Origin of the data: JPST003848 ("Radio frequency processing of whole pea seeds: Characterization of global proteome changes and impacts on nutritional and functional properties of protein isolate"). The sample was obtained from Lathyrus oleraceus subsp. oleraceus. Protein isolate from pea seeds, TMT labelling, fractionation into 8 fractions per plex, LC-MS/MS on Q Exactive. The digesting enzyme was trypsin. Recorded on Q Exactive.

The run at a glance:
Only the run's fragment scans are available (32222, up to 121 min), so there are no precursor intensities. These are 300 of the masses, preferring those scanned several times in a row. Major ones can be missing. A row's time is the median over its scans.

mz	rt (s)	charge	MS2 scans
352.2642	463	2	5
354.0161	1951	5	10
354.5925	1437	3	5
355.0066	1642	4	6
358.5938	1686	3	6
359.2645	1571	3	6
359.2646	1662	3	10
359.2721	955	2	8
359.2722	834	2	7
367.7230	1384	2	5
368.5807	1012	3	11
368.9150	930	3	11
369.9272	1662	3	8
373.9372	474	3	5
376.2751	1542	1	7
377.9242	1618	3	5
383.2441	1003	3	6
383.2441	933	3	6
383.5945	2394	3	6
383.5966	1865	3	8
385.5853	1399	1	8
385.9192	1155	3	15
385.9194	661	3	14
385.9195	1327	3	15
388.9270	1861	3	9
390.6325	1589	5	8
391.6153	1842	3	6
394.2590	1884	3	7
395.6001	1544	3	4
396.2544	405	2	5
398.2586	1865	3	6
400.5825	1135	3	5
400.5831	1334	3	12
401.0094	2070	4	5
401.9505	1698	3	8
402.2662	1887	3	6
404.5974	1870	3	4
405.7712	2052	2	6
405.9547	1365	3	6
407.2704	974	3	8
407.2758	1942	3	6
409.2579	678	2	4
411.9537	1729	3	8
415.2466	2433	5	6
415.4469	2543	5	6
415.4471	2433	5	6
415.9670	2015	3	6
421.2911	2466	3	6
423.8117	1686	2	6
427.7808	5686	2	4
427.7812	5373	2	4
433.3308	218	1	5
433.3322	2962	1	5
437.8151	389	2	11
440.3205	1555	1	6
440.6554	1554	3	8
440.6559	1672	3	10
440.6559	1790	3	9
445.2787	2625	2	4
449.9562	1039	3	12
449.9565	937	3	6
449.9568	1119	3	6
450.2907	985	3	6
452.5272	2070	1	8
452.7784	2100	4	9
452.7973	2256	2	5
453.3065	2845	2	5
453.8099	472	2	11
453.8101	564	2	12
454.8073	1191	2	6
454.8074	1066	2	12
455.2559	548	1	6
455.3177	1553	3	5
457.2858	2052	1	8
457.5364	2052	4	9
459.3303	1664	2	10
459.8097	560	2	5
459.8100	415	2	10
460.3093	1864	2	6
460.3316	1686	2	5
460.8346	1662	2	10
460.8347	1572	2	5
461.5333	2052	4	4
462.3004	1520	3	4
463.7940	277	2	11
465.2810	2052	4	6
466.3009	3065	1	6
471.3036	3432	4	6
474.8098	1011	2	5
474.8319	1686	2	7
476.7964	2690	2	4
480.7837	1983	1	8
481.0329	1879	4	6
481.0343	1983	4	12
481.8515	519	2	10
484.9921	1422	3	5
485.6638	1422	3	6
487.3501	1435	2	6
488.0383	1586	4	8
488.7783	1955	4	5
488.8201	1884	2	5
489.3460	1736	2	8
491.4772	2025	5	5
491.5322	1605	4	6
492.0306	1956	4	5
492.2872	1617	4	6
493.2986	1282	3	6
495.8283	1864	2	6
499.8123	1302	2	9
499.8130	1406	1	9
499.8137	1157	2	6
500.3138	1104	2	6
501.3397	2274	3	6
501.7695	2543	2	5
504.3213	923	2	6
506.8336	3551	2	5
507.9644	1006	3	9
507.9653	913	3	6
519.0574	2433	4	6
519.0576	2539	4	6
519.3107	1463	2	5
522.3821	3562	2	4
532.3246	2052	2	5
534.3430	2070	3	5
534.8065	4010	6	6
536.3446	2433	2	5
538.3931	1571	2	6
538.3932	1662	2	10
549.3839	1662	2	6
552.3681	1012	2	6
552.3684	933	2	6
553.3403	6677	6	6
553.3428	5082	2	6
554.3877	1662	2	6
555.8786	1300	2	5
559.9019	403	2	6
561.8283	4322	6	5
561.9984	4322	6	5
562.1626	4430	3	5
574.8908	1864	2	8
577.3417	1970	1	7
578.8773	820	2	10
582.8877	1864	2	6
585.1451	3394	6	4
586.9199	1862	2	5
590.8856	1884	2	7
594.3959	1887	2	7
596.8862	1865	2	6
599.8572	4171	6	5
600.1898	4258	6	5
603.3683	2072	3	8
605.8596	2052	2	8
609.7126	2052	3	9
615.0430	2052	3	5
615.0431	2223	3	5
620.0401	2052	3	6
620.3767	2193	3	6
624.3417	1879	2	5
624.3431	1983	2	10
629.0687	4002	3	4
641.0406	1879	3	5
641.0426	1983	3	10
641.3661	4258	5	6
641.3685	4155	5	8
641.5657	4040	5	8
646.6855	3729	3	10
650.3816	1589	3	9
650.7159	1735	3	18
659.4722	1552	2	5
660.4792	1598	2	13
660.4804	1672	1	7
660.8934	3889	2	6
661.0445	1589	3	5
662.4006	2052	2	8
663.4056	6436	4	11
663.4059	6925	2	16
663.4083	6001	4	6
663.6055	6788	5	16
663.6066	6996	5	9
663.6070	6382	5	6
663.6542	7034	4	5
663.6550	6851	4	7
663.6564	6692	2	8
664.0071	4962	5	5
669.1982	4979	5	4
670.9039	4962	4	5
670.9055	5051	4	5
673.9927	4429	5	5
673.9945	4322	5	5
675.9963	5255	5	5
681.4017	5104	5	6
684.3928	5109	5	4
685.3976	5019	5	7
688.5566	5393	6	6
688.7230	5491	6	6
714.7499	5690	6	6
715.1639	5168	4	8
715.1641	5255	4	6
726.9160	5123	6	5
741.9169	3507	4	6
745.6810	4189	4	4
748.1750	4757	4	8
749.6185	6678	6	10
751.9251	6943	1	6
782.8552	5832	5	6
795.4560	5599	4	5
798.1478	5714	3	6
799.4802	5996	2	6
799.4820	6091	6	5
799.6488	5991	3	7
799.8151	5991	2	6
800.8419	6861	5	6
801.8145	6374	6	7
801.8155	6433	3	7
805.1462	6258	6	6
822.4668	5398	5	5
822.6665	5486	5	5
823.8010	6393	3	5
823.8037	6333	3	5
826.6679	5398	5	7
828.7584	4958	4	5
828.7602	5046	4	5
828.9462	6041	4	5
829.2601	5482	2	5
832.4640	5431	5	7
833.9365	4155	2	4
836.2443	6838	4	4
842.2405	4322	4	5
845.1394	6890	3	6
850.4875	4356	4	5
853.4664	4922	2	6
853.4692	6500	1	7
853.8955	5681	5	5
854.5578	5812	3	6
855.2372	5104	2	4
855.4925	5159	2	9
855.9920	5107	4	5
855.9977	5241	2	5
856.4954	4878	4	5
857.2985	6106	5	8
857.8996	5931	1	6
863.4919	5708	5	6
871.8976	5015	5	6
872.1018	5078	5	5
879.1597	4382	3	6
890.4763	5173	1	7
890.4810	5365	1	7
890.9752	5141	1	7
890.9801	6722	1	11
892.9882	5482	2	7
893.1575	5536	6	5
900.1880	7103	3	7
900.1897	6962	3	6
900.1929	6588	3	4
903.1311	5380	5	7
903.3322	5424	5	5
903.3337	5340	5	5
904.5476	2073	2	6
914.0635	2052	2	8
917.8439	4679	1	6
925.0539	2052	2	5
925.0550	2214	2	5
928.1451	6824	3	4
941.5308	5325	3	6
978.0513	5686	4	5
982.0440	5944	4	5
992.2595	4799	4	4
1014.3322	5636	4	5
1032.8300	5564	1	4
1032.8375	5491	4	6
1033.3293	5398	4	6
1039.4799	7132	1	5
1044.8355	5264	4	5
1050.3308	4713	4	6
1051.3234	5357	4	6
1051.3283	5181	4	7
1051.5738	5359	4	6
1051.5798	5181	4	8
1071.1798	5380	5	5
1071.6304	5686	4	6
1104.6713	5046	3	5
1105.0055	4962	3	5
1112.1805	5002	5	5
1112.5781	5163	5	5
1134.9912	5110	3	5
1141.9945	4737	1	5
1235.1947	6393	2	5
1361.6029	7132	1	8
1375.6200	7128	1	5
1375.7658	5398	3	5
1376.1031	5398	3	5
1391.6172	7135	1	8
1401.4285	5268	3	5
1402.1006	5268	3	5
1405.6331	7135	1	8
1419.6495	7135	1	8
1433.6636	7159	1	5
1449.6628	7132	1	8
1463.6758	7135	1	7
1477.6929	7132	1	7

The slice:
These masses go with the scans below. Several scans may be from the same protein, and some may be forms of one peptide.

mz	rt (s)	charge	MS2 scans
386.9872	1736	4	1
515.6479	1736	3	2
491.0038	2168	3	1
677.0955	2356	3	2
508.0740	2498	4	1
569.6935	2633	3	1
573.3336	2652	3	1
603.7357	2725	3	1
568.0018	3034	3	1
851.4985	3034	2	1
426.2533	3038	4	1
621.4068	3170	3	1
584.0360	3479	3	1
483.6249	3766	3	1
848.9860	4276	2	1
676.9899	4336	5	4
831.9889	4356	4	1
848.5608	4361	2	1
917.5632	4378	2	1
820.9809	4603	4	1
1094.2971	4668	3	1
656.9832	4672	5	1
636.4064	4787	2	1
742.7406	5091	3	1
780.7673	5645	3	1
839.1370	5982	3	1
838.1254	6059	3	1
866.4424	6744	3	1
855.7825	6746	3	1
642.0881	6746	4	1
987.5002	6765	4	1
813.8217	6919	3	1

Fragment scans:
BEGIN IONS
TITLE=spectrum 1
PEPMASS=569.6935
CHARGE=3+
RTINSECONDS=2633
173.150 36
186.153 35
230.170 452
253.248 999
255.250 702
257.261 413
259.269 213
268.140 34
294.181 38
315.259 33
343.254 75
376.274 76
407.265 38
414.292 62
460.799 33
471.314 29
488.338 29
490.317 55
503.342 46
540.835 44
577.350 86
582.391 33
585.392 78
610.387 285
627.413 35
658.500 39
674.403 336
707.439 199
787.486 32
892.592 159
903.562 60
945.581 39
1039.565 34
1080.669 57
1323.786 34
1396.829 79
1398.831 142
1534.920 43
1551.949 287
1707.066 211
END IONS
What each peak is:
376.274 y1 +K[+229.1629]
490.317 y2 +N
577.350 y3 +S
674.403 y4 +P
787.486 y5 +L
1080.669 y8 +PPV
540.835 y8^2
343.254 b1 +[+229.1629]-L
414.292 b2 +A
471.314 b3 +G
627.413 b4 +R
460.799 b7^2 +PPV
610.387 b4-NH3
707.439 b5-NH3
903.562 b7-NH3
315.259 a1
1707.066 precursor
294.181 internal PPV
407.265 internal PPVL
230.170 intact tag
Best hit: [+229.1629]-LAGRPPVLPSNK[+229.1629] - 99%
Protein: Citrate synthase (KIW84_055064, A0A9D4WXP9)

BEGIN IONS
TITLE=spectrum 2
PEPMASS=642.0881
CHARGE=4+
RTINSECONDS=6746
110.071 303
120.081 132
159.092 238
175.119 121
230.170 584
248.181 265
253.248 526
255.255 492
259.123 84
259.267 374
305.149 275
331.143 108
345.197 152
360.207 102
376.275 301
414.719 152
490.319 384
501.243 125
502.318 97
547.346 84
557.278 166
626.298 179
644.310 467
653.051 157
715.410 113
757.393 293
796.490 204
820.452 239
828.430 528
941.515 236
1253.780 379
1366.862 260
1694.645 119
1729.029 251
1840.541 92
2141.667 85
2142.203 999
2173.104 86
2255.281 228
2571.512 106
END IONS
What each peak is:
376.275 y1 +K[+229.1629]
490.319 y2 +N
820.452 y5 +GSW
345.197 b1 +[+229.1629]-D
557.278 b3 +PD
644.310 b4 +S
757.393 b5 +I
828.430 b6 +A
941.515 b7 +L
626.298 b4-H2O
331.143 internal MQA
159.092 immonium W
230.170 intact tag
Best hit: [+229.1629]-DPDSIALMVMQAMLGSWNK[+229.1629] - 99%
Protein: mitochondrial processing peptidase (KIW84_034697, A0A9D4Y4M4)

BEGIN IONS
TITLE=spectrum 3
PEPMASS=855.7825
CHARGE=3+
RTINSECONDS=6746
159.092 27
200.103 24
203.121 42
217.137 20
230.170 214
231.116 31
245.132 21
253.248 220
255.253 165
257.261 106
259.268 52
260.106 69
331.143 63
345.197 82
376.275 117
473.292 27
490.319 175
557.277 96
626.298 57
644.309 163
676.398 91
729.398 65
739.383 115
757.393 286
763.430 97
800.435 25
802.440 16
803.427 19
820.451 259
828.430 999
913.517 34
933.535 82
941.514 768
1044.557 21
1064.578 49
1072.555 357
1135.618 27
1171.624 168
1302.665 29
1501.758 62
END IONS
The same neutral mass as scan 2, in a different charge state and at about the same time. Recurring here: scan 2's b3, b4, b5, b6, b7, y1, y2 and y5.
What each peak is:
376.275 y1 +K[+229.1629]
490.319 y2 +N
676.398 y3 +W
763.430 y4 +S
820.451 y5 +G
933.535 y6 +L
1064.578 y7 +M
1135.618 y8 +A
345.197 b1 +[+229.1629]-D
557.277 b3 +PD
644.309 b4 +S
757.393 b5 +I
828.430 b6 +A
941.514 b7 +L
1072.555 b8 +M
1171.624 b9 +V
1302.665 b10 +M
1501.758 b12 +QA
473.292 y2-NH3
802.440 y5-H2O
803.427 y5-NH3
626.298 b4-H2O
739.383 b5-H2O
729.398 a5
800.435 a6
913.517 a7
1044.557 a8
200.103 internal QA
203.121 internal MV-CO
217.137 internal LM-CO
231.116 internal MV
245.132 internal LM
260.106 internal MQ
331.143 internal MQA
159.092 immonium W
230.170 intact tag
Best hit: [+229.1629]-DPDSIALMVMQAMLGSWNK[+229.1629] - 99%
Protein: mitochondrial processing peptidase (KIW84_034697, A0A9D4Y4M4)

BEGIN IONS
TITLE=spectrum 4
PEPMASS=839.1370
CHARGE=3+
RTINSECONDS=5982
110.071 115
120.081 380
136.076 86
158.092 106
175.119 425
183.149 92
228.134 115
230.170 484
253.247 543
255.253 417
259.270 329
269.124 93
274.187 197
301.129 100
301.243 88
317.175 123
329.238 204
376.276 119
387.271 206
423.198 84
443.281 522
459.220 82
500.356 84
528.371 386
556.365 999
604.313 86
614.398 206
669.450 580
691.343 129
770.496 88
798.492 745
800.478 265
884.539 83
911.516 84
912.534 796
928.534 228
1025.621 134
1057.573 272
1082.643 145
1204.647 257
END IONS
What each peak is:
175.119 y1 +R
274.187 y2 +V
387.271 y3 +L
500.356 y4 +L
614.398 y5 +N
800.478 y6 +W
928.534 y7 +Q
1057.573 y8 +E
1204.647 y9 +F
329.238 b1 +[+229.1629]-V
443.281 b2 +N
556.365 b3 +L
669.450 b4 +L
798.492 b5 +E
912.534 b6 +N
1025.621 b7 +L
1082.643 b8 +G
158.092 y1-NH3
911.516 y7-NH3
301.243 a1
528.371 a3
770.496 a5
884.539 a6
228.134 internal NL
301.129 internal WN
120.081 immonium F
230.170 intact tag
Best hit: [+229.1629]-VNLLENLGTQFEQWNLLVR - 99%
Protein: V-type proton ATPase subunit a (KIW84_074228, A0A9D4VTH7)

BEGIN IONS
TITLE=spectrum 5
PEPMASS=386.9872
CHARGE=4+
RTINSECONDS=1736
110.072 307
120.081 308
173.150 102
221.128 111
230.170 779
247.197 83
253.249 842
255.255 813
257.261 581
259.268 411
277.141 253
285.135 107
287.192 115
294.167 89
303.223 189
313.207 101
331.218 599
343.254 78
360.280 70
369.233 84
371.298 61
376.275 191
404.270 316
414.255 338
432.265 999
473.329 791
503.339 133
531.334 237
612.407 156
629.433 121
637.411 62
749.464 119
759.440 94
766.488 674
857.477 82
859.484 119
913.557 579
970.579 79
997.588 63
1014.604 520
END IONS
What each peak is:
376.275 y1 +K[+229.1629]
473.329 y2 +P
629.433 y3 +R
766.488 y4 +H
913.557 y5 +F
1014.604 y6 +T
331.218 b1 +[+229.1629]-T
432.265 b2 +T
531.334 b3 +V
612.407 y3-NH3
749.464 y4-NH3
414.255 b2-H2O
303.223 a1
404.270 a2
503.339 a3
285.135 internal FH
294.167 internal HR
110.072 immonium H
120.081 immonium F
230.170 intact tag
Best hit: [+229.1629]-TTVTFHRPK[+229.1629] - 99%
Protein: 50S ribosomal protein L23, chloroplastic (KIW84_057810, A0A9D4X363)

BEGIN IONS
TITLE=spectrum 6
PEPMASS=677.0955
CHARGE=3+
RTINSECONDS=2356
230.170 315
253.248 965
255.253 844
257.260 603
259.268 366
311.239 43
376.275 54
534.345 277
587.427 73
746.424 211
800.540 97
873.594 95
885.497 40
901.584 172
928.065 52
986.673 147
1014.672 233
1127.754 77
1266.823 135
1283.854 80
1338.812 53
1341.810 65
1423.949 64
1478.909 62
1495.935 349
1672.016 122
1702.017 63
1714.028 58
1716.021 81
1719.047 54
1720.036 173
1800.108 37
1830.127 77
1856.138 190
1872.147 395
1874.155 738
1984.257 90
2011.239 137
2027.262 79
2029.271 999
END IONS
What each peak is:
376.275 y1 +K[+229.1629]
534.345 y3 +GT
746.424 y5 +PD
587.427 b1 +[+229.1629]-K[+229.1629]
800.540 b3 +VN
901.584 b4 +T
1014.672 b5 +L
1127.754 b6 +I
1283.854 b7 +R
1495.935 b9 +PD
885.497 y6-NH3
1266.823 b7-NH3
1478.909 b9-NH3
873.594 a4
986.673 a5
2029.271 precursor
230.170 intact tag
Best hit: [+229.1629]-K[+229.1629]VNTLIRPDGTK[+229.1629] - 99%
Protein: 50S ribosomal protein L23, chloroplastic (KIW84_057810, A0A9D4X363)

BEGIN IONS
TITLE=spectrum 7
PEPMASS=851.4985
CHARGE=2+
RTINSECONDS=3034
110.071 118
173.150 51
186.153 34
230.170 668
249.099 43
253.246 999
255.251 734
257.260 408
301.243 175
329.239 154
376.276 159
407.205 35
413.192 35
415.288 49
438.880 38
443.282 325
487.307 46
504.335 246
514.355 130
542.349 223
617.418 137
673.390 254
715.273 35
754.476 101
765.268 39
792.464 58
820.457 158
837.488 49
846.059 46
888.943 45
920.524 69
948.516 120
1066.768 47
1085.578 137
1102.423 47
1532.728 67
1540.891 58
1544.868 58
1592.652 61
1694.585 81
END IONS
What each peak is:
376.276 y1 +K[+229.1629]
504.335 y2 +Q
617.418 y3 +I
754.476 y4 +H
329.239 b1 +[+229.1629]-V
443.282 b2 +N
542.349 b3 +V
673.390 b4 +M
820.457 b5 +F
948.516 b6 +Q
1085.578 b7 +H
487.307 y2-NH3
301.243 a1
415.288 a2
514.355 a3
792.464 a5
920.524 a6
413.192 internal FQH
110.071 immonium H
230.170 intact tag
Best hit: [+229.1629]-VNVMFQHIQK[+229.1629] - 99%
Protein: pyruvate decarboxylase (KIW84_034119, A0A9D4XXQ2)

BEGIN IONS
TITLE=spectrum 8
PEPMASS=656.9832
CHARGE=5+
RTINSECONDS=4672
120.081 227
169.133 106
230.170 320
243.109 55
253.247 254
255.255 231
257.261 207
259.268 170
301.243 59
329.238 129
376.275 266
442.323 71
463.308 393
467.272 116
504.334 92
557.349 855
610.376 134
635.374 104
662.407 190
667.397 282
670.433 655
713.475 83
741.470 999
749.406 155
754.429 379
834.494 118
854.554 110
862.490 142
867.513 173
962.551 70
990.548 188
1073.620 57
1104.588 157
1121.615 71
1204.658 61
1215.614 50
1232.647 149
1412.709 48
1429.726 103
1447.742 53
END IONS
What each peak is:
376.275 y1 +K[+229.1629]
463.308 y2 +S
610.376 y3 +F
667.397 y4 +G
754.429 y5 +S
867.513 y6 +L
329.238 b1 +[+229.1629]-V
442.323 b2 +L
557.349 b3 +D
670.433 b4 +L
741.470 b5 +A
854.554 b6 +I
301.243 a1
713.475 a5
243.109 internal QN
467.272 internal PVNR
120.081 immonium F
230.170 intact tag
Best hit: [+229.1629]-VLDLAIPVNRPGQIQNQQSILSGFSK[+229.1629] - 90%
Protein: Cupin type-1 domain-containing protein (KIW84_050649, A0A9D4WKA7)

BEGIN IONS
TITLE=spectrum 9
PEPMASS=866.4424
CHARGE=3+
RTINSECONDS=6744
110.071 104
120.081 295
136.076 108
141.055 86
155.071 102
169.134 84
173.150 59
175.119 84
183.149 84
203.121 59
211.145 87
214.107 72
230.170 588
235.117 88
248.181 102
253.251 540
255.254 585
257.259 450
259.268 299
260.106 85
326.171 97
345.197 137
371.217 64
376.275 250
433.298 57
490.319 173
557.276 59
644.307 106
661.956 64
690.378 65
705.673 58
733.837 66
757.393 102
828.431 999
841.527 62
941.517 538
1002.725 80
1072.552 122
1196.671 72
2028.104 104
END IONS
Relative to scan 3, the neutral mass is about 31.98 Da heavier. Shared peaks include scan 3's b3, b4, b5, b6, b7, b8, y1 and y2.
What each peak is:
376.275 y1 +K[+229.1629]
490.319 y2 +N
345.197 b1 +[+229.1629]-D
557.276 b3 +PD
644.307 b4 +S
757.393 b5 +I
828.431 b6 +A
941.517 b7 +L
1072.552 b8 +M
230.170 intact tag
Best hit: [+229.1629]-DPDSIALMVM[+15.9949]QAM[+15.9949]LGSWNK[+229.1629] - 95%
Protein: mitochondrial processing peptidase (KIW84_034697, A0A9D4Y4M4)

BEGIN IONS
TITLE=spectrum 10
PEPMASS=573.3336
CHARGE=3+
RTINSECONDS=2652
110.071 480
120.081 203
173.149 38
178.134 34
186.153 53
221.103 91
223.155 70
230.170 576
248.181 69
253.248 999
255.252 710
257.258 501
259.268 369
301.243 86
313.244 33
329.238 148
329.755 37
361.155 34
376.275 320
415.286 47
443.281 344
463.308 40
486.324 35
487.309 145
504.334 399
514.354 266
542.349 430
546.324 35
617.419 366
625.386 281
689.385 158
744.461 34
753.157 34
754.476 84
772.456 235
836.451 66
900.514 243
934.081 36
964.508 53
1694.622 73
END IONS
Against scan 7, the neutral mass is about 16.00 Da heavier. Shared peaks include that scan's b1, b2, b3, y1, y2, y3 and y4. Shifted by that mass: scan 7's b4 to 689.385, b5 to 836.451, b6 to 964.508.
What each peak is:
376.275 y1 +K[+229.1629]
504.334 y2 +Q
617.419 y3 +I
754.476 y4 +H
329.238 b1 +[+229.1629]-V
443.281 b2 +N
542.349 b3 +V
689.385 b4 +M[+15.9949]
836.451 b5 +F
964.508 b6 +Q
486.324 y2-H2O
487.309 y2-NH3
625.386 b4-CH4SO
772.456 b5-CH4SO
900.514 b6-CH4SO
301.243 a1
415.286 a2
514.354 a3
361.155 internal NVM[+15.9949]
110.071 immonium H
120.081 immonium F
230.170 intact tag
Best hit: [+229.1629]-VNVM[+15.9949]FQHIQK[+229.1629] - 99%
Protein: pyruvate decarboxylase (KIW84_034119, A0A9D4XXQ2)

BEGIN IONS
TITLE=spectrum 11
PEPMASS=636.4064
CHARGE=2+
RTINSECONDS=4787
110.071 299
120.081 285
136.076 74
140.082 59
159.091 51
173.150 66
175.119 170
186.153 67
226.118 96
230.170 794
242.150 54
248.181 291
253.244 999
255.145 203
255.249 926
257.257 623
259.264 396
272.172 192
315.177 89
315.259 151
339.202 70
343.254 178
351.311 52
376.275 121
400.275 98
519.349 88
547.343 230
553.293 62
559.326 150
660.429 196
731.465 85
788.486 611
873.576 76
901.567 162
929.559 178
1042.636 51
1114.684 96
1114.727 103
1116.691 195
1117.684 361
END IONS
What each peak is:
175.119 y1 +R
272.172 y2 +P
929.559 y9
343.254 b1 +[+229.1629]-L
400.275 b2 +G
547.343 b3 +F
660.429 b4 +L
731.465 b5 +A
788.486 b6 +G
901.567 b7 +L
255.145 y2-NH3
315.259 a1
519.349 a3
873.576 a7
242.150 internal LAG
120.081 immonium F
230.170 intact tag
Best hit: [+229.1629]-LGFLAGLVPR - 99%
Protein: V-type proton ATPase subunit a (KIW84_074228, A0A9D4VTH7)

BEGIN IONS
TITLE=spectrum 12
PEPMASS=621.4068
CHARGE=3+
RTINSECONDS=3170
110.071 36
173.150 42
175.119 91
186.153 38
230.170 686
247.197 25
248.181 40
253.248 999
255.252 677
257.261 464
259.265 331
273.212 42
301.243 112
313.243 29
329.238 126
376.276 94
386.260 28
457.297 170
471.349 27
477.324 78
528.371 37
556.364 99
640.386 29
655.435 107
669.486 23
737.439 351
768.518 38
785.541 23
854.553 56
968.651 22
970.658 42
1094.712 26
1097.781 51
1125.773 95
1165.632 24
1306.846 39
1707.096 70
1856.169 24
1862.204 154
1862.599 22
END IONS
What each peak is:
376.276 y1 +K[+229.1629]
477.324 y2 +T
640.386 y3 +Y
737.439 y4 +P
1306.846 y7 +VLK[+229.1629]
329.238 b1 +[+229.1629]-V
457.297 b2 +Q
556.364 b3 +V
655.435 b4 +V
768.518 b5 +L
1125.773 b6 +K[+229.1629]
301.243 a1
528.371 a3
1097.781 a6
1862.204 precursor
669.486 internal VVLK[+229.1629]
230.170 intact tag
Best hit: [+229.1629]-VQVVLK[+229.1629]PYTK[+229.1629] - 99%
Protein: Uncharacterized protein (KIW84_050848, A0A9D4WKU0)

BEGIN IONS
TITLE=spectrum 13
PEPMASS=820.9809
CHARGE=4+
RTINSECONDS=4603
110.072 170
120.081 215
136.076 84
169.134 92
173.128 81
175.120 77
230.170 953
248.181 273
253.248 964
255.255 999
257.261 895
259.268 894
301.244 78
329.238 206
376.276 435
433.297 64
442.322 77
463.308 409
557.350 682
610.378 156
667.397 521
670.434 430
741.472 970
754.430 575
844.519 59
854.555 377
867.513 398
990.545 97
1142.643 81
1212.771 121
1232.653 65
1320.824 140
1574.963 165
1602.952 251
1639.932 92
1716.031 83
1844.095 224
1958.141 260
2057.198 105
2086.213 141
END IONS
The same neutral mass as scan 8, in a different charge state. The peaks in common include scan 8's b5, b6, y1, y2, y3, y4, y5 and y6.
What each peak is:
376.276 y1 +K[+229.1629]
463.308 y2 +S
610.378 y3 +F
667.397 y4 +G
754.430 y5 +S
867.513 y6 +L
329.238 b1 +[+229.1629]-V
442.322 b2 +L
557.350 b3 +D
670.434 b4 +L
741.472 b5 +A
854.555 b6 +I
1320.824 b10
1602.952 b13 +PGQ
1716.031 b14 +I
1844.095 b15 +Q
1958.141 b16 +N
2086.213 b17 +Q
1142.643 b19-NH3^2
301.244 a1
1574.963 a13
120.081 immonium F
230.170 intact tag
Best hit: [+229.1629]-VLDLAIPVNRPGQIQNQQSILSGFSK[+229.1629] - 99%
Protein: Cupin type-1 domain-containing protein (KIW84_050649, A0A9D4WKA7)

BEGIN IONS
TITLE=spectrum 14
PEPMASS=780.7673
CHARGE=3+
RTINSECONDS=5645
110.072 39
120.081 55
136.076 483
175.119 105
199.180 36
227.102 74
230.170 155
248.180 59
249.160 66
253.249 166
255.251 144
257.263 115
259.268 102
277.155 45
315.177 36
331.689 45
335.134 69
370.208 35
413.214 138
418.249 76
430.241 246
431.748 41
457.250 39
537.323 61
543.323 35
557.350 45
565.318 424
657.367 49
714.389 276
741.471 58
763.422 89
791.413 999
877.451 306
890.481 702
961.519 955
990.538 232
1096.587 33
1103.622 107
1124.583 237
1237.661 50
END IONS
What each peak is:
175.119 y1 +R
430.241 y4 +PSA
543.323 y5 +L
657.367 y6 +N
714.389 y7 +G
877.451 y8 +Y
990.538 y9 +L
1103.622 y10 +I
418.249 b2 +[+229.1629]-ST
565.318 b3 +F
791.413 b5 +PE
890.481 b6 +V
961.519 b7 +A
1124.583 b8 +Y
1237.661 b9 +L
315.177 y3-H2O
413.214 y4-NH3
537.323 a3
763.422 a5
1096.587 a8
227.102 internal PE
249.160 internal YL-CO
277.155 internal YL
335.134 internal YGN
120.081 immonium F
136.076 immonium Y
230.170 intact tag
Best hit: [+229.1629]-STFPEVAYLILYGNLPSAR - 99%
Protein: Citrate synthase (KIW84_055064, A0A9D4WXP9)

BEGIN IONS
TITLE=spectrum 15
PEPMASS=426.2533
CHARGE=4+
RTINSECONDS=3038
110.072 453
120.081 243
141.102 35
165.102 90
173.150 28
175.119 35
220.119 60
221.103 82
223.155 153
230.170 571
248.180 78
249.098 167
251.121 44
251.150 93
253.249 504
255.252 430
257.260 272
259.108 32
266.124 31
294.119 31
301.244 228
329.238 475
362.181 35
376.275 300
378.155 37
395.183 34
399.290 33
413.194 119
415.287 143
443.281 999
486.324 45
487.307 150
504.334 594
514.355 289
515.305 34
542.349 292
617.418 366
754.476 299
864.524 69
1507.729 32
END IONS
Same neutral mass as scan 7, at another charge and at about the same time. The peaks in common include that scan's b1, b2, b3, y1, y2, y3 and y4.
What each peak is:
376.275 y1 +K[+229.1629]
504.334 y2 +Q
617.418 y3 +I
754.476 y4 +H
515.305 y6^2 +FQ
329.238 b1 +[+229.1629]-V
443.281 b2 +N
542.349 b3 +V
486.324 y2-H2O
487.307 y2-NH3
301.244 a1
415.287 a2
514.355 a3
223.155 internal HI-CO
251.150 internal HI
266.124 internal QH
413.194 internal FQH
110.072 immonium H
120.081 immonium F
230.170 intact tag
Best hit: [+229.1629]-VNVMFQHIQK[+229.1629] - 99%
Protein: pyruvate decarboxylase (KIW84_034119, A0A9D4XXQ2)

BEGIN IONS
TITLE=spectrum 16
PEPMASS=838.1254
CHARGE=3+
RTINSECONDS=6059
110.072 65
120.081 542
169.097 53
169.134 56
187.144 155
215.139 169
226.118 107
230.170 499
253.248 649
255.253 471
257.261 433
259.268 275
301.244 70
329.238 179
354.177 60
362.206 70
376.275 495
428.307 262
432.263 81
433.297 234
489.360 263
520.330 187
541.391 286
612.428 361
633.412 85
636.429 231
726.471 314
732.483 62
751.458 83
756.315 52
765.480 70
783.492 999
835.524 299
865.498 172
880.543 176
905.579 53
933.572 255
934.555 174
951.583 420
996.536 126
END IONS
What each peak is:
376.275 y1 +K[+229.1629]
489.360 y2 +L
636.429 y3 +F
751.458 y4 +D
865.498 y5 +N
996.536 y6 +M
329.238 b1 +[+229.1629]-V
428.307 b2 +V
541.391 b3 +I
612.428 b4 +A
726.471 b5 +N
783.492 b6 +G
880.543 b7 +P
951.583 b8 +A
765.480 b6-H2O
933.572 b8-H2O
934.555 b8-NH3
301.244 a1
169.097 internal PA
226.118 internal GPA
120.081 immonium F
230.170 intact tag
Best hit: [+229.1629]-VVIANGPAFGC[+45.9877]VLMNDFLK[+229.1629] - 90%
Protein: pyruvate decarboxylase (KIW84_034119, A0A9D4XXQ2)

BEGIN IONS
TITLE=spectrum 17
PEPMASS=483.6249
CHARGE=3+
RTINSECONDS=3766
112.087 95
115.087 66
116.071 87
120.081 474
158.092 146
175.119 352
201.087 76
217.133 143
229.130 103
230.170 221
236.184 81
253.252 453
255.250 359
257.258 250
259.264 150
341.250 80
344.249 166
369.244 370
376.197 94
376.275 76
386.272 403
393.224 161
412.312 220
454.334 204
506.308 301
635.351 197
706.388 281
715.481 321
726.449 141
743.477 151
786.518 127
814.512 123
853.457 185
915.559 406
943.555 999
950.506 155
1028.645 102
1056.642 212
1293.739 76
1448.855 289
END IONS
What each peak is:
175.119 y1 +R
393.224 y3 +FA
506.308 y4 +L
635.351 y5 +E
706.388 y6 +A
853.457 y7 +F
950.506 y8 +P
386.272 b1 +[+229.1629]-R
743.477 b4 +IPF
814.512 b5 +A
943.555 b6 +E
1056.642 b7 +L
158.092 y1-NH3
229.130 y2-NH3
376.197 y3-NH3
726.449 b4-NH3
715.481 a4
786.518 a5
915.559 a6
1028.645 a7
1448.855 precursor
201.087 internal AE
112.087 immonium R-NH3
120.081 immonium F
230.170 intact tag
Best hit: [+229.1629]-RIPFAELFAR - 99%
Protein: mitochondrial processing peptidase (KIW84_034697, A0A9D4Y4M4)

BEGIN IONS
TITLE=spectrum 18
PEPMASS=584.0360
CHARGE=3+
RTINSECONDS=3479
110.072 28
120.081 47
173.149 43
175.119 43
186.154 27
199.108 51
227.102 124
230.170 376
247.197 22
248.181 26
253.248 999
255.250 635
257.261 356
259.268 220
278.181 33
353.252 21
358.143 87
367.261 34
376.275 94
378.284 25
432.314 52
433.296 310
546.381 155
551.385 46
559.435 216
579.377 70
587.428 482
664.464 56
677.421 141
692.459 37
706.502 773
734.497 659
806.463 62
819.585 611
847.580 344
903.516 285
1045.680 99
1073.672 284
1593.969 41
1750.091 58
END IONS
What each peak is:
376.275 y1 +K[+229.1629]
433.296 y2 +G
546.381 y3 +I
677.421 y4 +M
806.463 y5 +E
903.516 y6 +P
587.428 b1 +[+229.1629]-K[+229.1629]
734.497 b2 +F
847.580 b3 +I
1073.672 b5 +PE
559.435 a1
706.502 a2
819.585 a3
1045.680 a5
1750.091 precursor
199.108 internal PE-CO
227.102 internal PE
358.143 internal PEM
120.081 immonium F
230.170 intact tag
Best hit: [+229.1629]-K[+229.1629]FIPEMIGK[+229.1629] - 99%
Protein: Small ribosomal subunit protein eS1 (KIW84_046421, A0A9D5AY71)

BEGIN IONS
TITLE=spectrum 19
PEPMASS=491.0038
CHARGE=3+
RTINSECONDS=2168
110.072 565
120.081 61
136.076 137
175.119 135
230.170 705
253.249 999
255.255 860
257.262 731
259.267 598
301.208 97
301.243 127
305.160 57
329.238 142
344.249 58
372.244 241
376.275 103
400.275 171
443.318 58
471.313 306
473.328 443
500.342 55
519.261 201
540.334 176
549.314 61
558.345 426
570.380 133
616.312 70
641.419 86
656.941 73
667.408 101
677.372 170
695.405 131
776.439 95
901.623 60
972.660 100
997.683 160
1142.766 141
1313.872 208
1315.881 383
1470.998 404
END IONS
What each peak is:
376.275 y1 +K[+229.1629]
473.328 y2 +P
901.623 y4 +AK[+229.1629]
972.660 y5 +A
1142.766 y7 +AV
329.238 b1 +[+229.1629]-V
400.275 b2 +A
570.380 b4 +VA
641.419 b5 +A
301.243 a1
1470.998 precursor
230.170 intact tag
Best hit: [+229.1629]-VAVAAK[+229.1629]PK[+229.1629] - 99%
Protein: RRM domain-containing protein (KIW84_074014, A0A9D4VQF2)
Likely also present: [+229.1629]-AAVSHVQQVFR/3 at m/z 490.95, with y1 175.119, b2 372.244, b3 471.313, y4 549.314, b4 558.345, y5 677.372, b5 695.405, y6 776.439

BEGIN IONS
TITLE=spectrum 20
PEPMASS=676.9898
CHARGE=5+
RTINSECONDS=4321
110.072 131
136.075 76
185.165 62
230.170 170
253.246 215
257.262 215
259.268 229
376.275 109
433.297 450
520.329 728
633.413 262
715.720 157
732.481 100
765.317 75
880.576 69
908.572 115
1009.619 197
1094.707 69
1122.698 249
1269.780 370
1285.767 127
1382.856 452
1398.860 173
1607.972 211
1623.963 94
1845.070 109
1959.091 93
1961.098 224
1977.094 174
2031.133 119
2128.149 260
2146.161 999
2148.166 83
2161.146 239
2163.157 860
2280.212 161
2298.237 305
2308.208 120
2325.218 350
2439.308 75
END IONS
What each peak is: no ion series assigned
Best hit: not identified

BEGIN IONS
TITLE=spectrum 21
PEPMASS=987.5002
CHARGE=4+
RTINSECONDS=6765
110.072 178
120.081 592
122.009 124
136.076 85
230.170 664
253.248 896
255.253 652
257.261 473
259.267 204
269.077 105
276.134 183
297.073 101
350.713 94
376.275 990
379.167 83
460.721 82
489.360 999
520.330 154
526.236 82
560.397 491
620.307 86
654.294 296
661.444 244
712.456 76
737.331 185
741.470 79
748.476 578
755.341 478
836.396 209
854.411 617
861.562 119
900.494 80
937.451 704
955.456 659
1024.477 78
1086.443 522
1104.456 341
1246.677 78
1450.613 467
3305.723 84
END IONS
What each peak is:
376.275 y1 +K[+229.1629]
489.360 y2 +L
560.397 y3 +A
661.444 y4 +T
748.476 y5 +S
861.562 y6 +I
379.167 b1 +[+229.1629]-C[+45.9877]
526.236 b2 +F
654.294 b3 +Q
755.341 b4 +T
854.411 b5 +V
955.456 b6 +T
1104.456 b7 +C[+45.9877]
1450.613 b10 +FQA
737.331 b4-H2O
836.396 b5-H2O
937.451 b6-H2O
1086.443 b7-H2O
269.077 internal C[+45.9877]F-CO
276.134 internal FQ
297.073 internal C[+45.9877]F
110.072 immonium H
120.081 immonium F
230.170 intact tag
Best hit: [+229.1629]-C[+45.9877]FQTVTC[+45.9877]FQAVVNNLEDAHELIDTAISTALK[+229.1629] with an M+2 precursor - 80% or [+229.1629]-C[+45.9877]FQTVTC[+45.9877]FQAVVN[+0.9840]NLEDAHELIDTAISTALK[+229.1629] with an M+1 precursor - 5%
A deamidated peptide is hard to tell from a heavier isotope of the unmodified one.
Protein: pyruvate decarboxylase (KIW84_034119, A0A9D4XXQ2)

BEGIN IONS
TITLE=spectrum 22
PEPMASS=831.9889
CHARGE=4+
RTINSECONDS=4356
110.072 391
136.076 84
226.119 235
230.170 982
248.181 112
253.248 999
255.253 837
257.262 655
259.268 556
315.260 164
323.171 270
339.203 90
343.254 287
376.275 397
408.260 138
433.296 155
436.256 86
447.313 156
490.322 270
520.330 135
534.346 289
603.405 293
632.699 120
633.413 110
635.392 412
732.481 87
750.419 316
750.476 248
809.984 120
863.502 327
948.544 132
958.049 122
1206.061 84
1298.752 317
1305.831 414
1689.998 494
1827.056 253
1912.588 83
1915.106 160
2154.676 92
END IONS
What each peak is:
376.275 y1 +K[+229.1629]
447.313 y2 +A
534.346 y3 +S
635.392 y4 +T
750.419 y5 +D
863.502 y6 +L
1298.752 y10
343.254 b1 +[+229.1629]-L
490.322 b2 +F
603.405 b3 +L
750.476 b4 +F
1305.831 b7 +PTK[+229.1629]
809.984 b10^2 +PES
1689.998 b11 +A
1827.056 b12 +H
948.544 b13-H2O^2
315.260 a1
226.119 internal PQ
323.171 internal PPQ
339.203 internal PQI
436.256 internal IPPQ
110.072 immonium H
230.170 intact tag
Best hit: [+229.1629]-LFLFPTK[+229.1629]PESAHSIPPQILDTSAK[+229.1629] - 99%
Protein: PB1 domain-containing protein (KIW84_066001, A0A9D5A842)

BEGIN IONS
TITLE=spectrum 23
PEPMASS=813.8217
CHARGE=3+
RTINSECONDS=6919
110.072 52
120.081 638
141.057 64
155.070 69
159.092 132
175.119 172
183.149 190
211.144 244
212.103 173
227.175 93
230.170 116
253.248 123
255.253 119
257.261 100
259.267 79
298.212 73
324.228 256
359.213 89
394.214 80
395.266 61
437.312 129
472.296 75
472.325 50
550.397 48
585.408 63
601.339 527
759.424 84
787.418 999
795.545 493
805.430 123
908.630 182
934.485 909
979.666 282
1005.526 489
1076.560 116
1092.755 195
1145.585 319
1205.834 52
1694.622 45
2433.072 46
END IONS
What each peak is:
175.119 y1 +R
472.325 y4 +LLA
585.408 y5 +I
795.545 y7 +PI
908.630 y8 +L
979.666 y9 +A
1092.755 y10 +L
1205.834 y11 +L
359.213 b1 +[+229.1629]-E
472.296 b2 +L
601.339 b3 +E
787.418 b4 +W
934.485 b5 +F
1005.526 b6 +A
1076.560 b7 +A
1145.585 b8-H2O
759.424 a4
183.149 internal LP-CO
211.144 internal LP
227.175 internal LL
298.212 internal ALL
324.228 internal LPI
395.266 internal LALP
437.312 internal LPII
550.397 internal PIILL
120.081 immonium F
159.092 immonium W
230.170 intact tag
Best hit: [+229.1629]-ELEWFAASALLALPIILLAR - 99%
Protein: Uncharacterized protein (KIW84_050848, A0A9D4WKU0)

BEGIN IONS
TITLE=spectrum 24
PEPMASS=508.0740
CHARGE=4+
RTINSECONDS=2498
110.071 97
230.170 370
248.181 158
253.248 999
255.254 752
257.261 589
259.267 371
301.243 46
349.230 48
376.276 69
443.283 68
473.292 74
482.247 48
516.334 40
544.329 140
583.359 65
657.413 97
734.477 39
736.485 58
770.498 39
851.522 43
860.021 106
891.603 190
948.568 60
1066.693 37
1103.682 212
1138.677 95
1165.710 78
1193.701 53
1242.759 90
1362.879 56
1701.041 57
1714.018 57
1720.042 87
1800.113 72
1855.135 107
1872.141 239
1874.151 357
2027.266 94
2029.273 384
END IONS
What each peak is:
376.276 y1 +K[+229.1629]
891.603 y4 +GTK[+229.1629]
1103.682 y6 +PD
1701.041 y11
443.283 b2 +[+229.1629]-VN
544.329 b3 +T
657.413 b4 +L
770.498 b5 +I
1138.677 b8 +RPD
1242.759 y7-NH3
734.477 y9-H2O^2
301.243 a1
516.334 a3
2029.273 precursor
230.170 intact tag
Best hit: [+229.1629]-VNTLIRPDGTK[+229.1629]K[+229.1629] - 99%
Protein: 50S ribosomal protein L23, chloroplastic (KIW84_057810, A0A9D4X363)

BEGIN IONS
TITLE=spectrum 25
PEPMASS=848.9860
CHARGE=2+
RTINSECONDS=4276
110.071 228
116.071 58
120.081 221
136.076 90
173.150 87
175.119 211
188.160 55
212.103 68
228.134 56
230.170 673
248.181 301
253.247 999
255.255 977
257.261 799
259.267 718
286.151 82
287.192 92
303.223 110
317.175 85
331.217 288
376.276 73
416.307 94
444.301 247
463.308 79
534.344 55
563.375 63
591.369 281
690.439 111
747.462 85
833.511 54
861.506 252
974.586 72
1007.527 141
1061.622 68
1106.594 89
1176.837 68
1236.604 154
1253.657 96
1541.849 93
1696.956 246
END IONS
What each peak is:
175.119 y1 +R
1007.527 y9
1106.594 y10 +V
1253.657 y11 +F
331.217 b1 +[+229.1629]-T
444.301 b2 +L
591.369 b3 +F
690.439 b4 +V
747.462 b5 +G
861.506 b6 +N
974.586 b7 +L
1061.622 b8 +S
286.151 y2-NH3
303.223 a1
416.307 a2
563.375 a3
833.511 a6
1696.956 precursor
120.081 immonium F
230.170 intact tag
Best hit: [+229.1629]-TLFVGNLSFSVQR - 99%
Protein: RRM domain-containing protein (KIW84_074014, A0A9D4VQF2)

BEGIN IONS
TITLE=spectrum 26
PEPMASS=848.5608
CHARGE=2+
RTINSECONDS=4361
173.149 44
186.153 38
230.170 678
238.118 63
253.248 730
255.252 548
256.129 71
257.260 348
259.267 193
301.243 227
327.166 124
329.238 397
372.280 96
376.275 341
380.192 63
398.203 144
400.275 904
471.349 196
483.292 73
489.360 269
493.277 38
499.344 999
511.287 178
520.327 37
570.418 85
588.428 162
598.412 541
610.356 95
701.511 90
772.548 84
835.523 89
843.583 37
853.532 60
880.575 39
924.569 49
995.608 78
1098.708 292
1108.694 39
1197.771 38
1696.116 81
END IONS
What each peak is:
376.275 y1 +K[+229.1629]
489.360 y2 +I
588.428 y3 +V
701.511 y4 +L
772.548 y5 +A
843.583 y6 +A
1098.708 y9 +PSA
1197.771 y10 +V
329.238 b1 +[+229.1629]-V
400.275 b2 +A
499.344 b3 +V
598.412 b4 +V
853.532 b7 +PSA
924.569 b8 +A
995.608 b9 +A
1108.694 b10 +L
570.418 y3-H2O
835.523 b7-H2O
301.243 a1
372.280 a2
471.349 a3
1696.116 precursor
238.118 internal PSA-H2O
256.129 internal PSA
327.166 internal PSAA
398.203 internal PSAAA
511.287 internal PSAAAL
230.170 intact tag
Best hit: [+229.1629]-VAVVPSAAALVIK[+229.1629] - 99%
Protein: 60S ribosomal protein L12-3 (KIW84_057711, A0A9D4VX85)

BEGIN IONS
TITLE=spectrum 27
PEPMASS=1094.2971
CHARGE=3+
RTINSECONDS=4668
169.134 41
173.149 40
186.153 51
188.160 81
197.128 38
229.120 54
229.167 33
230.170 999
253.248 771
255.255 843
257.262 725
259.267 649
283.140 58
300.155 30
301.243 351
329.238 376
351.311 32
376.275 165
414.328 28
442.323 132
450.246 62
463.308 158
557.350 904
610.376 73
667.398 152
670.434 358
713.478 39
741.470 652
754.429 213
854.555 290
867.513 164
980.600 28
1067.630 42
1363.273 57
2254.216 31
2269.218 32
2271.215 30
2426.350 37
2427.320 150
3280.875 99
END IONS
The same neutral mass as scan 8, in a different charge state and at about the same time. Recurring here: that scan's b5, b6, y1, y2, y3, y4, y5 and y6.
What each peak is:
376.275 y1 +K[+229.1629]
463.308 y2 +S
610.376 y3 +F
667.398 y4 +G
754.429 y5 +S
867.513 y6 +L
980.600 y7 +I
1067.630 y8 +S
2427.320 y20
329.238 b1 +[+229.1629]-V
442.323 b2 +L
557.350 b3 +D
670.434 b4 +L
741.470 b5 +A
854.555 b6 +I
301.243 a1
414.328 a2
713.478 a5
3280.875 precursor
169.134 internal PV-CO
197.128 internal PV
229.120 internal LD
283.140 internal PGQ
300.155 internal DLA
230.170 intact tag
Best hit: [+229.1629]-VLDLAIPVNRPGQIQNQQSILSGFSK[+229.1629] - 99%
Protein: Cupin type-1 domain-containing protein (KIW84_050649, A0A9D4WKA7)

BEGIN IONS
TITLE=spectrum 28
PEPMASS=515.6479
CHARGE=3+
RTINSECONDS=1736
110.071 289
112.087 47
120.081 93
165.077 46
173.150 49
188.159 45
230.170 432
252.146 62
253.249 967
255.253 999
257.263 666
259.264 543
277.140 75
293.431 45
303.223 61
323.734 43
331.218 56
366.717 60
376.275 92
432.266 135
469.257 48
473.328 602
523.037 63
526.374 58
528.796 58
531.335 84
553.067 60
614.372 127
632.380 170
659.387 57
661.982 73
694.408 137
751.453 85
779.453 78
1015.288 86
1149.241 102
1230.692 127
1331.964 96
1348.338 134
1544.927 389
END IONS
Same neutral mass as scan 5, in a different charge state and at about the same time. The peaks in common include scan 5's b1, b2, b3, y1 and y2.
What each peak is:
376.275 y1 +K[+229.1629]
473.328 y2 +P
331.218 b1 +[+229.1629]-T
432.266 b2 +T
531.335 b3 +V
632.380 b4 +T
779.453 b5 +F
614.372 b4-H2O
303.223 a1
751.453 a5
1544.927 precursor
110.071 immonium H
112.087 immonium R-NH3
120.081 immonium F
230.170 intact tag
Best hit: [+229.1629]-TTVTFHRPK[+229.1629] - 99%
Protein: 50S ribosomal protein L23, chloroplastic (KIW84_057810, A0A9D4X363)

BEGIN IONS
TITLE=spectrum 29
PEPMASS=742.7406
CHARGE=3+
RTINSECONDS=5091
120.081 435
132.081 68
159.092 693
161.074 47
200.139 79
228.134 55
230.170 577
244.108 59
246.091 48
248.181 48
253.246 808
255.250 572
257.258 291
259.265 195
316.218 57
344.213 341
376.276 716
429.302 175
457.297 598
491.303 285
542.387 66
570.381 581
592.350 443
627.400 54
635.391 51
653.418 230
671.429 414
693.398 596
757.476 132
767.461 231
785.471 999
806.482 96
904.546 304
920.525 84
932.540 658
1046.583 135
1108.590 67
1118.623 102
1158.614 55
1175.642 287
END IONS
What each peak is:
376.276 y1 +K[+229.1629]
491.303 y2 +D
592.350 y3 +T
693.398 y4 +T
806.482 y5 +L
920.525 y6 +N
1108.590 y8 +GM
344.213 b1 +[+229.1629]-N
457.297 b2 +L
570.381 b3 +L
671.429 b4 +T
785.471 b5 +N
932.540 b6 +F
1118.623 b7 +W
1175.642 b8 +G
653.418 b4-H2O
767.461 b5-H2O
1158.614 b8-NH3
316.218 a1
429.302 a2
542.387 a3
757.476 a5
904.546 a6
200.139 internal NL-CO
228.134 internal NL
244.108 internal WG
246.091 internal MN
120.081 immonium F
159.092 immonium W
230.170 intact tag
Best hit: [+229.1629]-NLLTNFWGMNLTTDK[+229.1629] - 99%
Protein: a variant or close relative of Small ribosomal subunit protein eS1 (KIW84_046421, A0A9D5AY71)

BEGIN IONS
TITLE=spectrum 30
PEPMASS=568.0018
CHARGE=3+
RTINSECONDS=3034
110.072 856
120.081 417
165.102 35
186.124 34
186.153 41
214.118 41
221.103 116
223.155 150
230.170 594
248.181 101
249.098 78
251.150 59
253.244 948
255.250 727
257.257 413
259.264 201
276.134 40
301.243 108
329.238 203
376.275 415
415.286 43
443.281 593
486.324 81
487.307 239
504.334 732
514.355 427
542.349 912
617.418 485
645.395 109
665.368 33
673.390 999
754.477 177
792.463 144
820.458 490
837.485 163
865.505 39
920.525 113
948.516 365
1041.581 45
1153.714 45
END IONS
The same neutral mass as scan 15, at another charge and at about the same time. The peaks in common include that scan's b1, b2, b3, y1, y2, y3 and y4.
What each peak is:
376.275 y1 +K[+229.1629]
504.334 y2 +Q
617.418 y3 +I
754.477 y4 +H
329.238 b1 +[+229.1629]-V
443.281 b2 +N
542.349 b3 +V
673.390 b4 +M
820.458 b5 +F
948.516 b6 +Q
486.324 y2-H2O
487.307 y2-NH3
865.505 y5-NH3
301.243 a1
415.286 a2
514.355 a3
645.395 a4
792.463 a5
920.525 a6
186.124 internal NV-CO
214.118 internal NV
223.155 internal HI-CO
251.150 internal HI
276.134 internal FQ
110.072 immonium H
120.081 immonium F
230.170 intact tag
Best hit: [+229.1629]-VNVMFQHIQK[+229.1629] - 99%
Protein: pyruvate decarboxylase (KIW84_034119, A0A9D4XXQ2)

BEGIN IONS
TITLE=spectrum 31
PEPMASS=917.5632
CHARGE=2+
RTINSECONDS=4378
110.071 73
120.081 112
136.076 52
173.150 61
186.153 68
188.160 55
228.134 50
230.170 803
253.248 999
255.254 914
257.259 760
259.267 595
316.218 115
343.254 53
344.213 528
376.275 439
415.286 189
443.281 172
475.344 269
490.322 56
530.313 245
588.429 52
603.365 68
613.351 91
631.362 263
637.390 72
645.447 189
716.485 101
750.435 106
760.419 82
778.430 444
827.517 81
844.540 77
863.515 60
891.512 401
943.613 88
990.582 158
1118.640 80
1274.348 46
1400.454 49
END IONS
What each peak is:
376.275 y1 +K[+229.1629]
475.344 y2 +V
588.429 y3 +I
645.447 y4 +G
716.485 y5 +A
844.540 y6 +Q
943.613 y7 +V
344.213 b1 +[+229.1629]-N
443.281 b2 +V
530.313 b3 +S
631.362 b4 +T
778.430 b5 +F
891.512 b6 +L
990.582 b7 +V
1118.640 b8 +Q
827.517 y6-NH3
613.351 b4-H2O
760.419 b5-H2O
316.218 a1
415.286 a2
603.365 a4
750.435 a5
863.515 a6
228.134 internal VQ
120.081 immonium F
230.170 intact tag
Best hit: [+229.1629]-NVSTFLVQAGIVK[+229.1629] - 99%
Protein: SUI1 domain-containing protein (KIW84_075362, A0A9D4VWH2)

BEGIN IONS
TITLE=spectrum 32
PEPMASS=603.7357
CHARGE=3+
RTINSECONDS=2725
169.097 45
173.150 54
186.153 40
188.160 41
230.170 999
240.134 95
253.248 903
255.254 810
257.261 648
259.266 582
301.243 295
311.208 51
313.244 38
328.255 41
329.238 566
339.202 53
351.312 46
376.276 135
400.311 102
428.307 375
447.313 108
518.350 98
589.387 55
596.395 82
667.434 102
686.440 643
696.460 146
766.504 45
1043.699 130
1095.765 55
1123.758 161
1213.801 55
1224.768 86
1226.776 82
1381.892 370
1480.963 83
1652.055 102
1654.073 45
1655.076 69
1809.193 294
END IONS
What each peak is:
376.276 y1 +K[+229.1629]
447.313 y2 +A
518.350 y3 +A
589.387 y4 +A
686.440 y5 +P
1043.699 y6 +K[+229.1629]
1213.801 y8 +AV
1381.892 y10 +PA
1480.963 y11 +V
329.238 b1 +[+229.1629]-V
428.307 b2 +V
596.395 b4 +PA
667.434 b5 +A
766.504 b6 +V
1123.758 b7 +K[+229.1629]
301.243 a1
400.311 a2
1095.765 a7
1809.193 precursor
240.134 internal PAA
339.202 internal VPAA
696.460 internal PAAVK[+229.1629]
230.170 intact tag
Best hit: [+229.1629]-VVPAAVK[+229.1629]PAAAK[+229.1629] - 99%
Protein: RRM domain-containing protein (KIW84_074014, A0A9D4VQF2)

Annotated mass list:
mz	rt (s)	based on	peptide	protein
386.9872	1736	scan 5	[+229.1629]-TTVTFHRPK[+229.1629]	50S ribosomal protein L23, chloroplastic (A0A9D4X363)
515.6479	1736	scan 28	[+229.1629]-TTVTFHRPK[+229.1629]	50S ribosomal protein L23, chloroplastic (A0A9D4X363)
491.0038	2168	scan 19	[+229.1629]-VAVAAK[+229.1629]PK[+229.1629]	RRM domain-containing protein (A0A9D4VQF2)
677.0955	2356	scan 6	[+229.1629]-K[+229.1629]VNTLIRPDGTK[+229.1629]	50S ribosomal protein L23, chloroplastic (A0A9D4X363)
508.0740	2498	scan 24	[+229.1629]-VNTLIRPDGTK[+229.1629]K[+229.1629]	50S ribosomal protein L23, chloroplastic (A0A9D4X363)
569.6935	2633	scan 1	[+229.1629]-LAGRPPVLPSNK[+229.1629]	Citrate synthase (A0A9D4WXP9)
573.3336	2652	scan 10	[+229.1629]-VNVM[+15.9949]FQHIQK[+229.1629]	pyruvate decarboxylase (A0A9D4XXQ2)
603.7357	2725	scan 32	[+229.1629]-VVPAAVK[+229.1629]PAAAK[+229.1629]	RRM domain-containing protein (A0A9D4VQF2)
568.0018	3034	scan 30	[+229.1629]-VNVMFQHIQK[+229.1629]	pyruvate decarboxylase (A0A9D4XXQ2)
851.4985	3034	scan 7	[+229.1629]-VNVMFQHIQK[+229.1629]	pyruvate decarboxylase (A0A9D4XXQ2)
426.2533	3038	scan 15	[+229.1629]-VNVMFQHIQK[+229.1629]	pyruvate decarboxylase (A0A9D4XXQ2)
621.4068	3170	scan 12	[+229.1629]-VQVVLK[+229.1629]PYTK[+229.1629]	Uncharacterized protein (A0A9D4WKU0)
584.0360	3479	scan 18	[+229.1629]-K[+229.1629]FIPEMIGK[+229.1629]	Small ribosomal subunit protein eS1 (A0A9D5AY71)
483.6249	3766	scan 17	[+229.1629]-RIPFAELFAR	mitochondrial processing peptidase (A0A9D4Y4M4)
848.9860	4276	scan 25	[+229.1629]-TLFVGNLSFSVQR	RRM domain-containing protein (A0A9D4VQF2)
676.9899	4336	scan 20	unknown	-
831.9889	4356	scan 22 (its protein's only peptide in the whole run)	[+229.1629]-LFLFPTK[+229.1629]PESAHSIPPQILDTSAK[+229.1629]	PB1 domain-containing protein (A0A9D5A842) (rests on one peptide)
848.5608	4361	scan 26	[+229.1629]-VAVVPSAAALVIK[+229.1629]	60S ribosomal protein L12-3 (A0A9D4VX85)
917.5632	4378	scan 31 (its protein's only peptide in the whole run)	[+229.1629]-NVSTFLVQAGIVK[+229.1629]	SUI1 domain-containing protein (A0A9D4VWH2) (rests on one peptide)
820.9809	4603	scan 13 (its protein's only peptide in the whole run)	[+229.1629]-VLDLAIPVNRPGQIQNQQSILSGFSK[+229.1629]	Cupin type-1 domain-containing protein (A0A9D4WKA7) (rests on one peptide)
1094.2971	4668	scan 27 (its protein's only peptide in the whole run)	[+229.1629]-VLDLAIPVNRPGQIQNQQSILSGFSK[+229.1629]	Cupin type-1 domain-containing protein (A0A9D4WKA7) (rests on one peptide)
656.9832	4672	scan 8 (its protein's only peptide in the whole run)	[+229.1629]-VLDLAIPVNRPGQIQNQQSILSGFSK[+229.1629]	Cupin type-1 domain-containing protein (A0A9D4WKA7) (rests on one peptide)
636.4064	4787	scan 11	[+229.1629]-LGFLAGLVPR	V-type proton ATPase subunit a (A0A9D4VTH7)
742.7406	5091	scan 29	[+229.1629]-NLLTNFWGMNLTTDK[+229.1629]	a variant or close relative of Small ribosomal subunit protein eS1 (A0A9D5AY71)
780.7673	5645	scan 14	[+229.1629]-STFPEVAYLILYGNLPSAR	Citrate synthase (A0A9D4WXP9)
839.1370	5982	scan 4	[+229.1629]-VNLLENLGTQFEQWNLLVR	V-type proton ATPase subunit a (A0A9D4VTH7)
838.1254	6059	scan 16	[+229.1629]-VVIANGPAFGC[+45.9877]VLMNDFLK[+229.1629]	pyruvate decarboxylase (A0A9D4XXQ2)
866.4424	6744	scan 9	[+229.1629]-DPDSIALMVM[+15.9949]QAM[+15.9949]LGSWNK[+229.1629]	mitochondrial processing peptidase (A0A9D4Y4M4)
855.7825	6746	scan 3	[+229.1629]-DPDSIALMVMQAMLGSWNK[+229.1629]	mitochondrial processing peptidase (A0A9D4Y4M4)
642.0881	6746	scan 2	[+229.1629]-DPDSIALMVMQAMLGSWNK[+229.1629]	mitochondrial processing peptidase (A0A9D4Y4M4)
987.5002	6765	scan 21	[+229.1629]-C[+45.9877]FQTVTC[+45.9877]FQAVVNNLEDAHELIDTAISTALK[+229.1629] with an M+2 precursor (uncertain)	pyruvate decarboxylase (A0A9D4XXQ2)
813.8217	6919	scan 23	[+229.1629]-ELEWFAASALLALPIILLAR	Uncharacterized protein (A0A9D4WKU0)

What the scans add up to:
- Scans 1 and 14: 2 peptides of Citrate synthase (KIW84_055064, A0A9D4WXP9). These scans cover residues 150-168 and 256-267 of its 530 residues.
- Scans 2, 3, 9 and 17: 2 peptides of mitochondrial processing peptidase (KIW84_034697, A0A9D4Y4M4). These scans cover residues 350-368 and 475-484 of its 532 residues.
- Scans 4 and 11: 2 peptides of V-type proton ATPase subunit a (KIW84_074228, A0A9D4VTH7). These scans cover residues 190-199 and 302-320 of its 821 residues.
- Scans 5, 6, 24 and 28: 3 peptides of 50S ribosomal protein L23, chloroplastic (KIW84_057810, A0A9D4X363). These scans cover residues 61-69 and 142-154 of its 175 residues.
- Scans 7, 10, 15, 16, 21 and 30: 3 peptides of pyruvate decarboxylase (KIW84_034119, A0A9D4XXQ2). These scans cover residues 168-198, 355-373 and 410-419 of its 606 residues.
- Scans 12 and 23: 2 peptides of Uncharacterized protein (KIW84_050848, A0A9D4WKU0). These scans cover residues 336-345 and 386-405 of its 438 residues.
- Scans 18 and 29: 2 peptides of Small ribosomal subunit protein eS1 (KIW84_046421, A0A9D5AY71) or of its close relatives.
- Scans 19, 25 and 32: 3 peptides of RRM domain-containing protein (KIW84_074014, A0A9D4VQF2). These scans cover residues 131-138, 204-215 and 356-368 of its 1673 residues.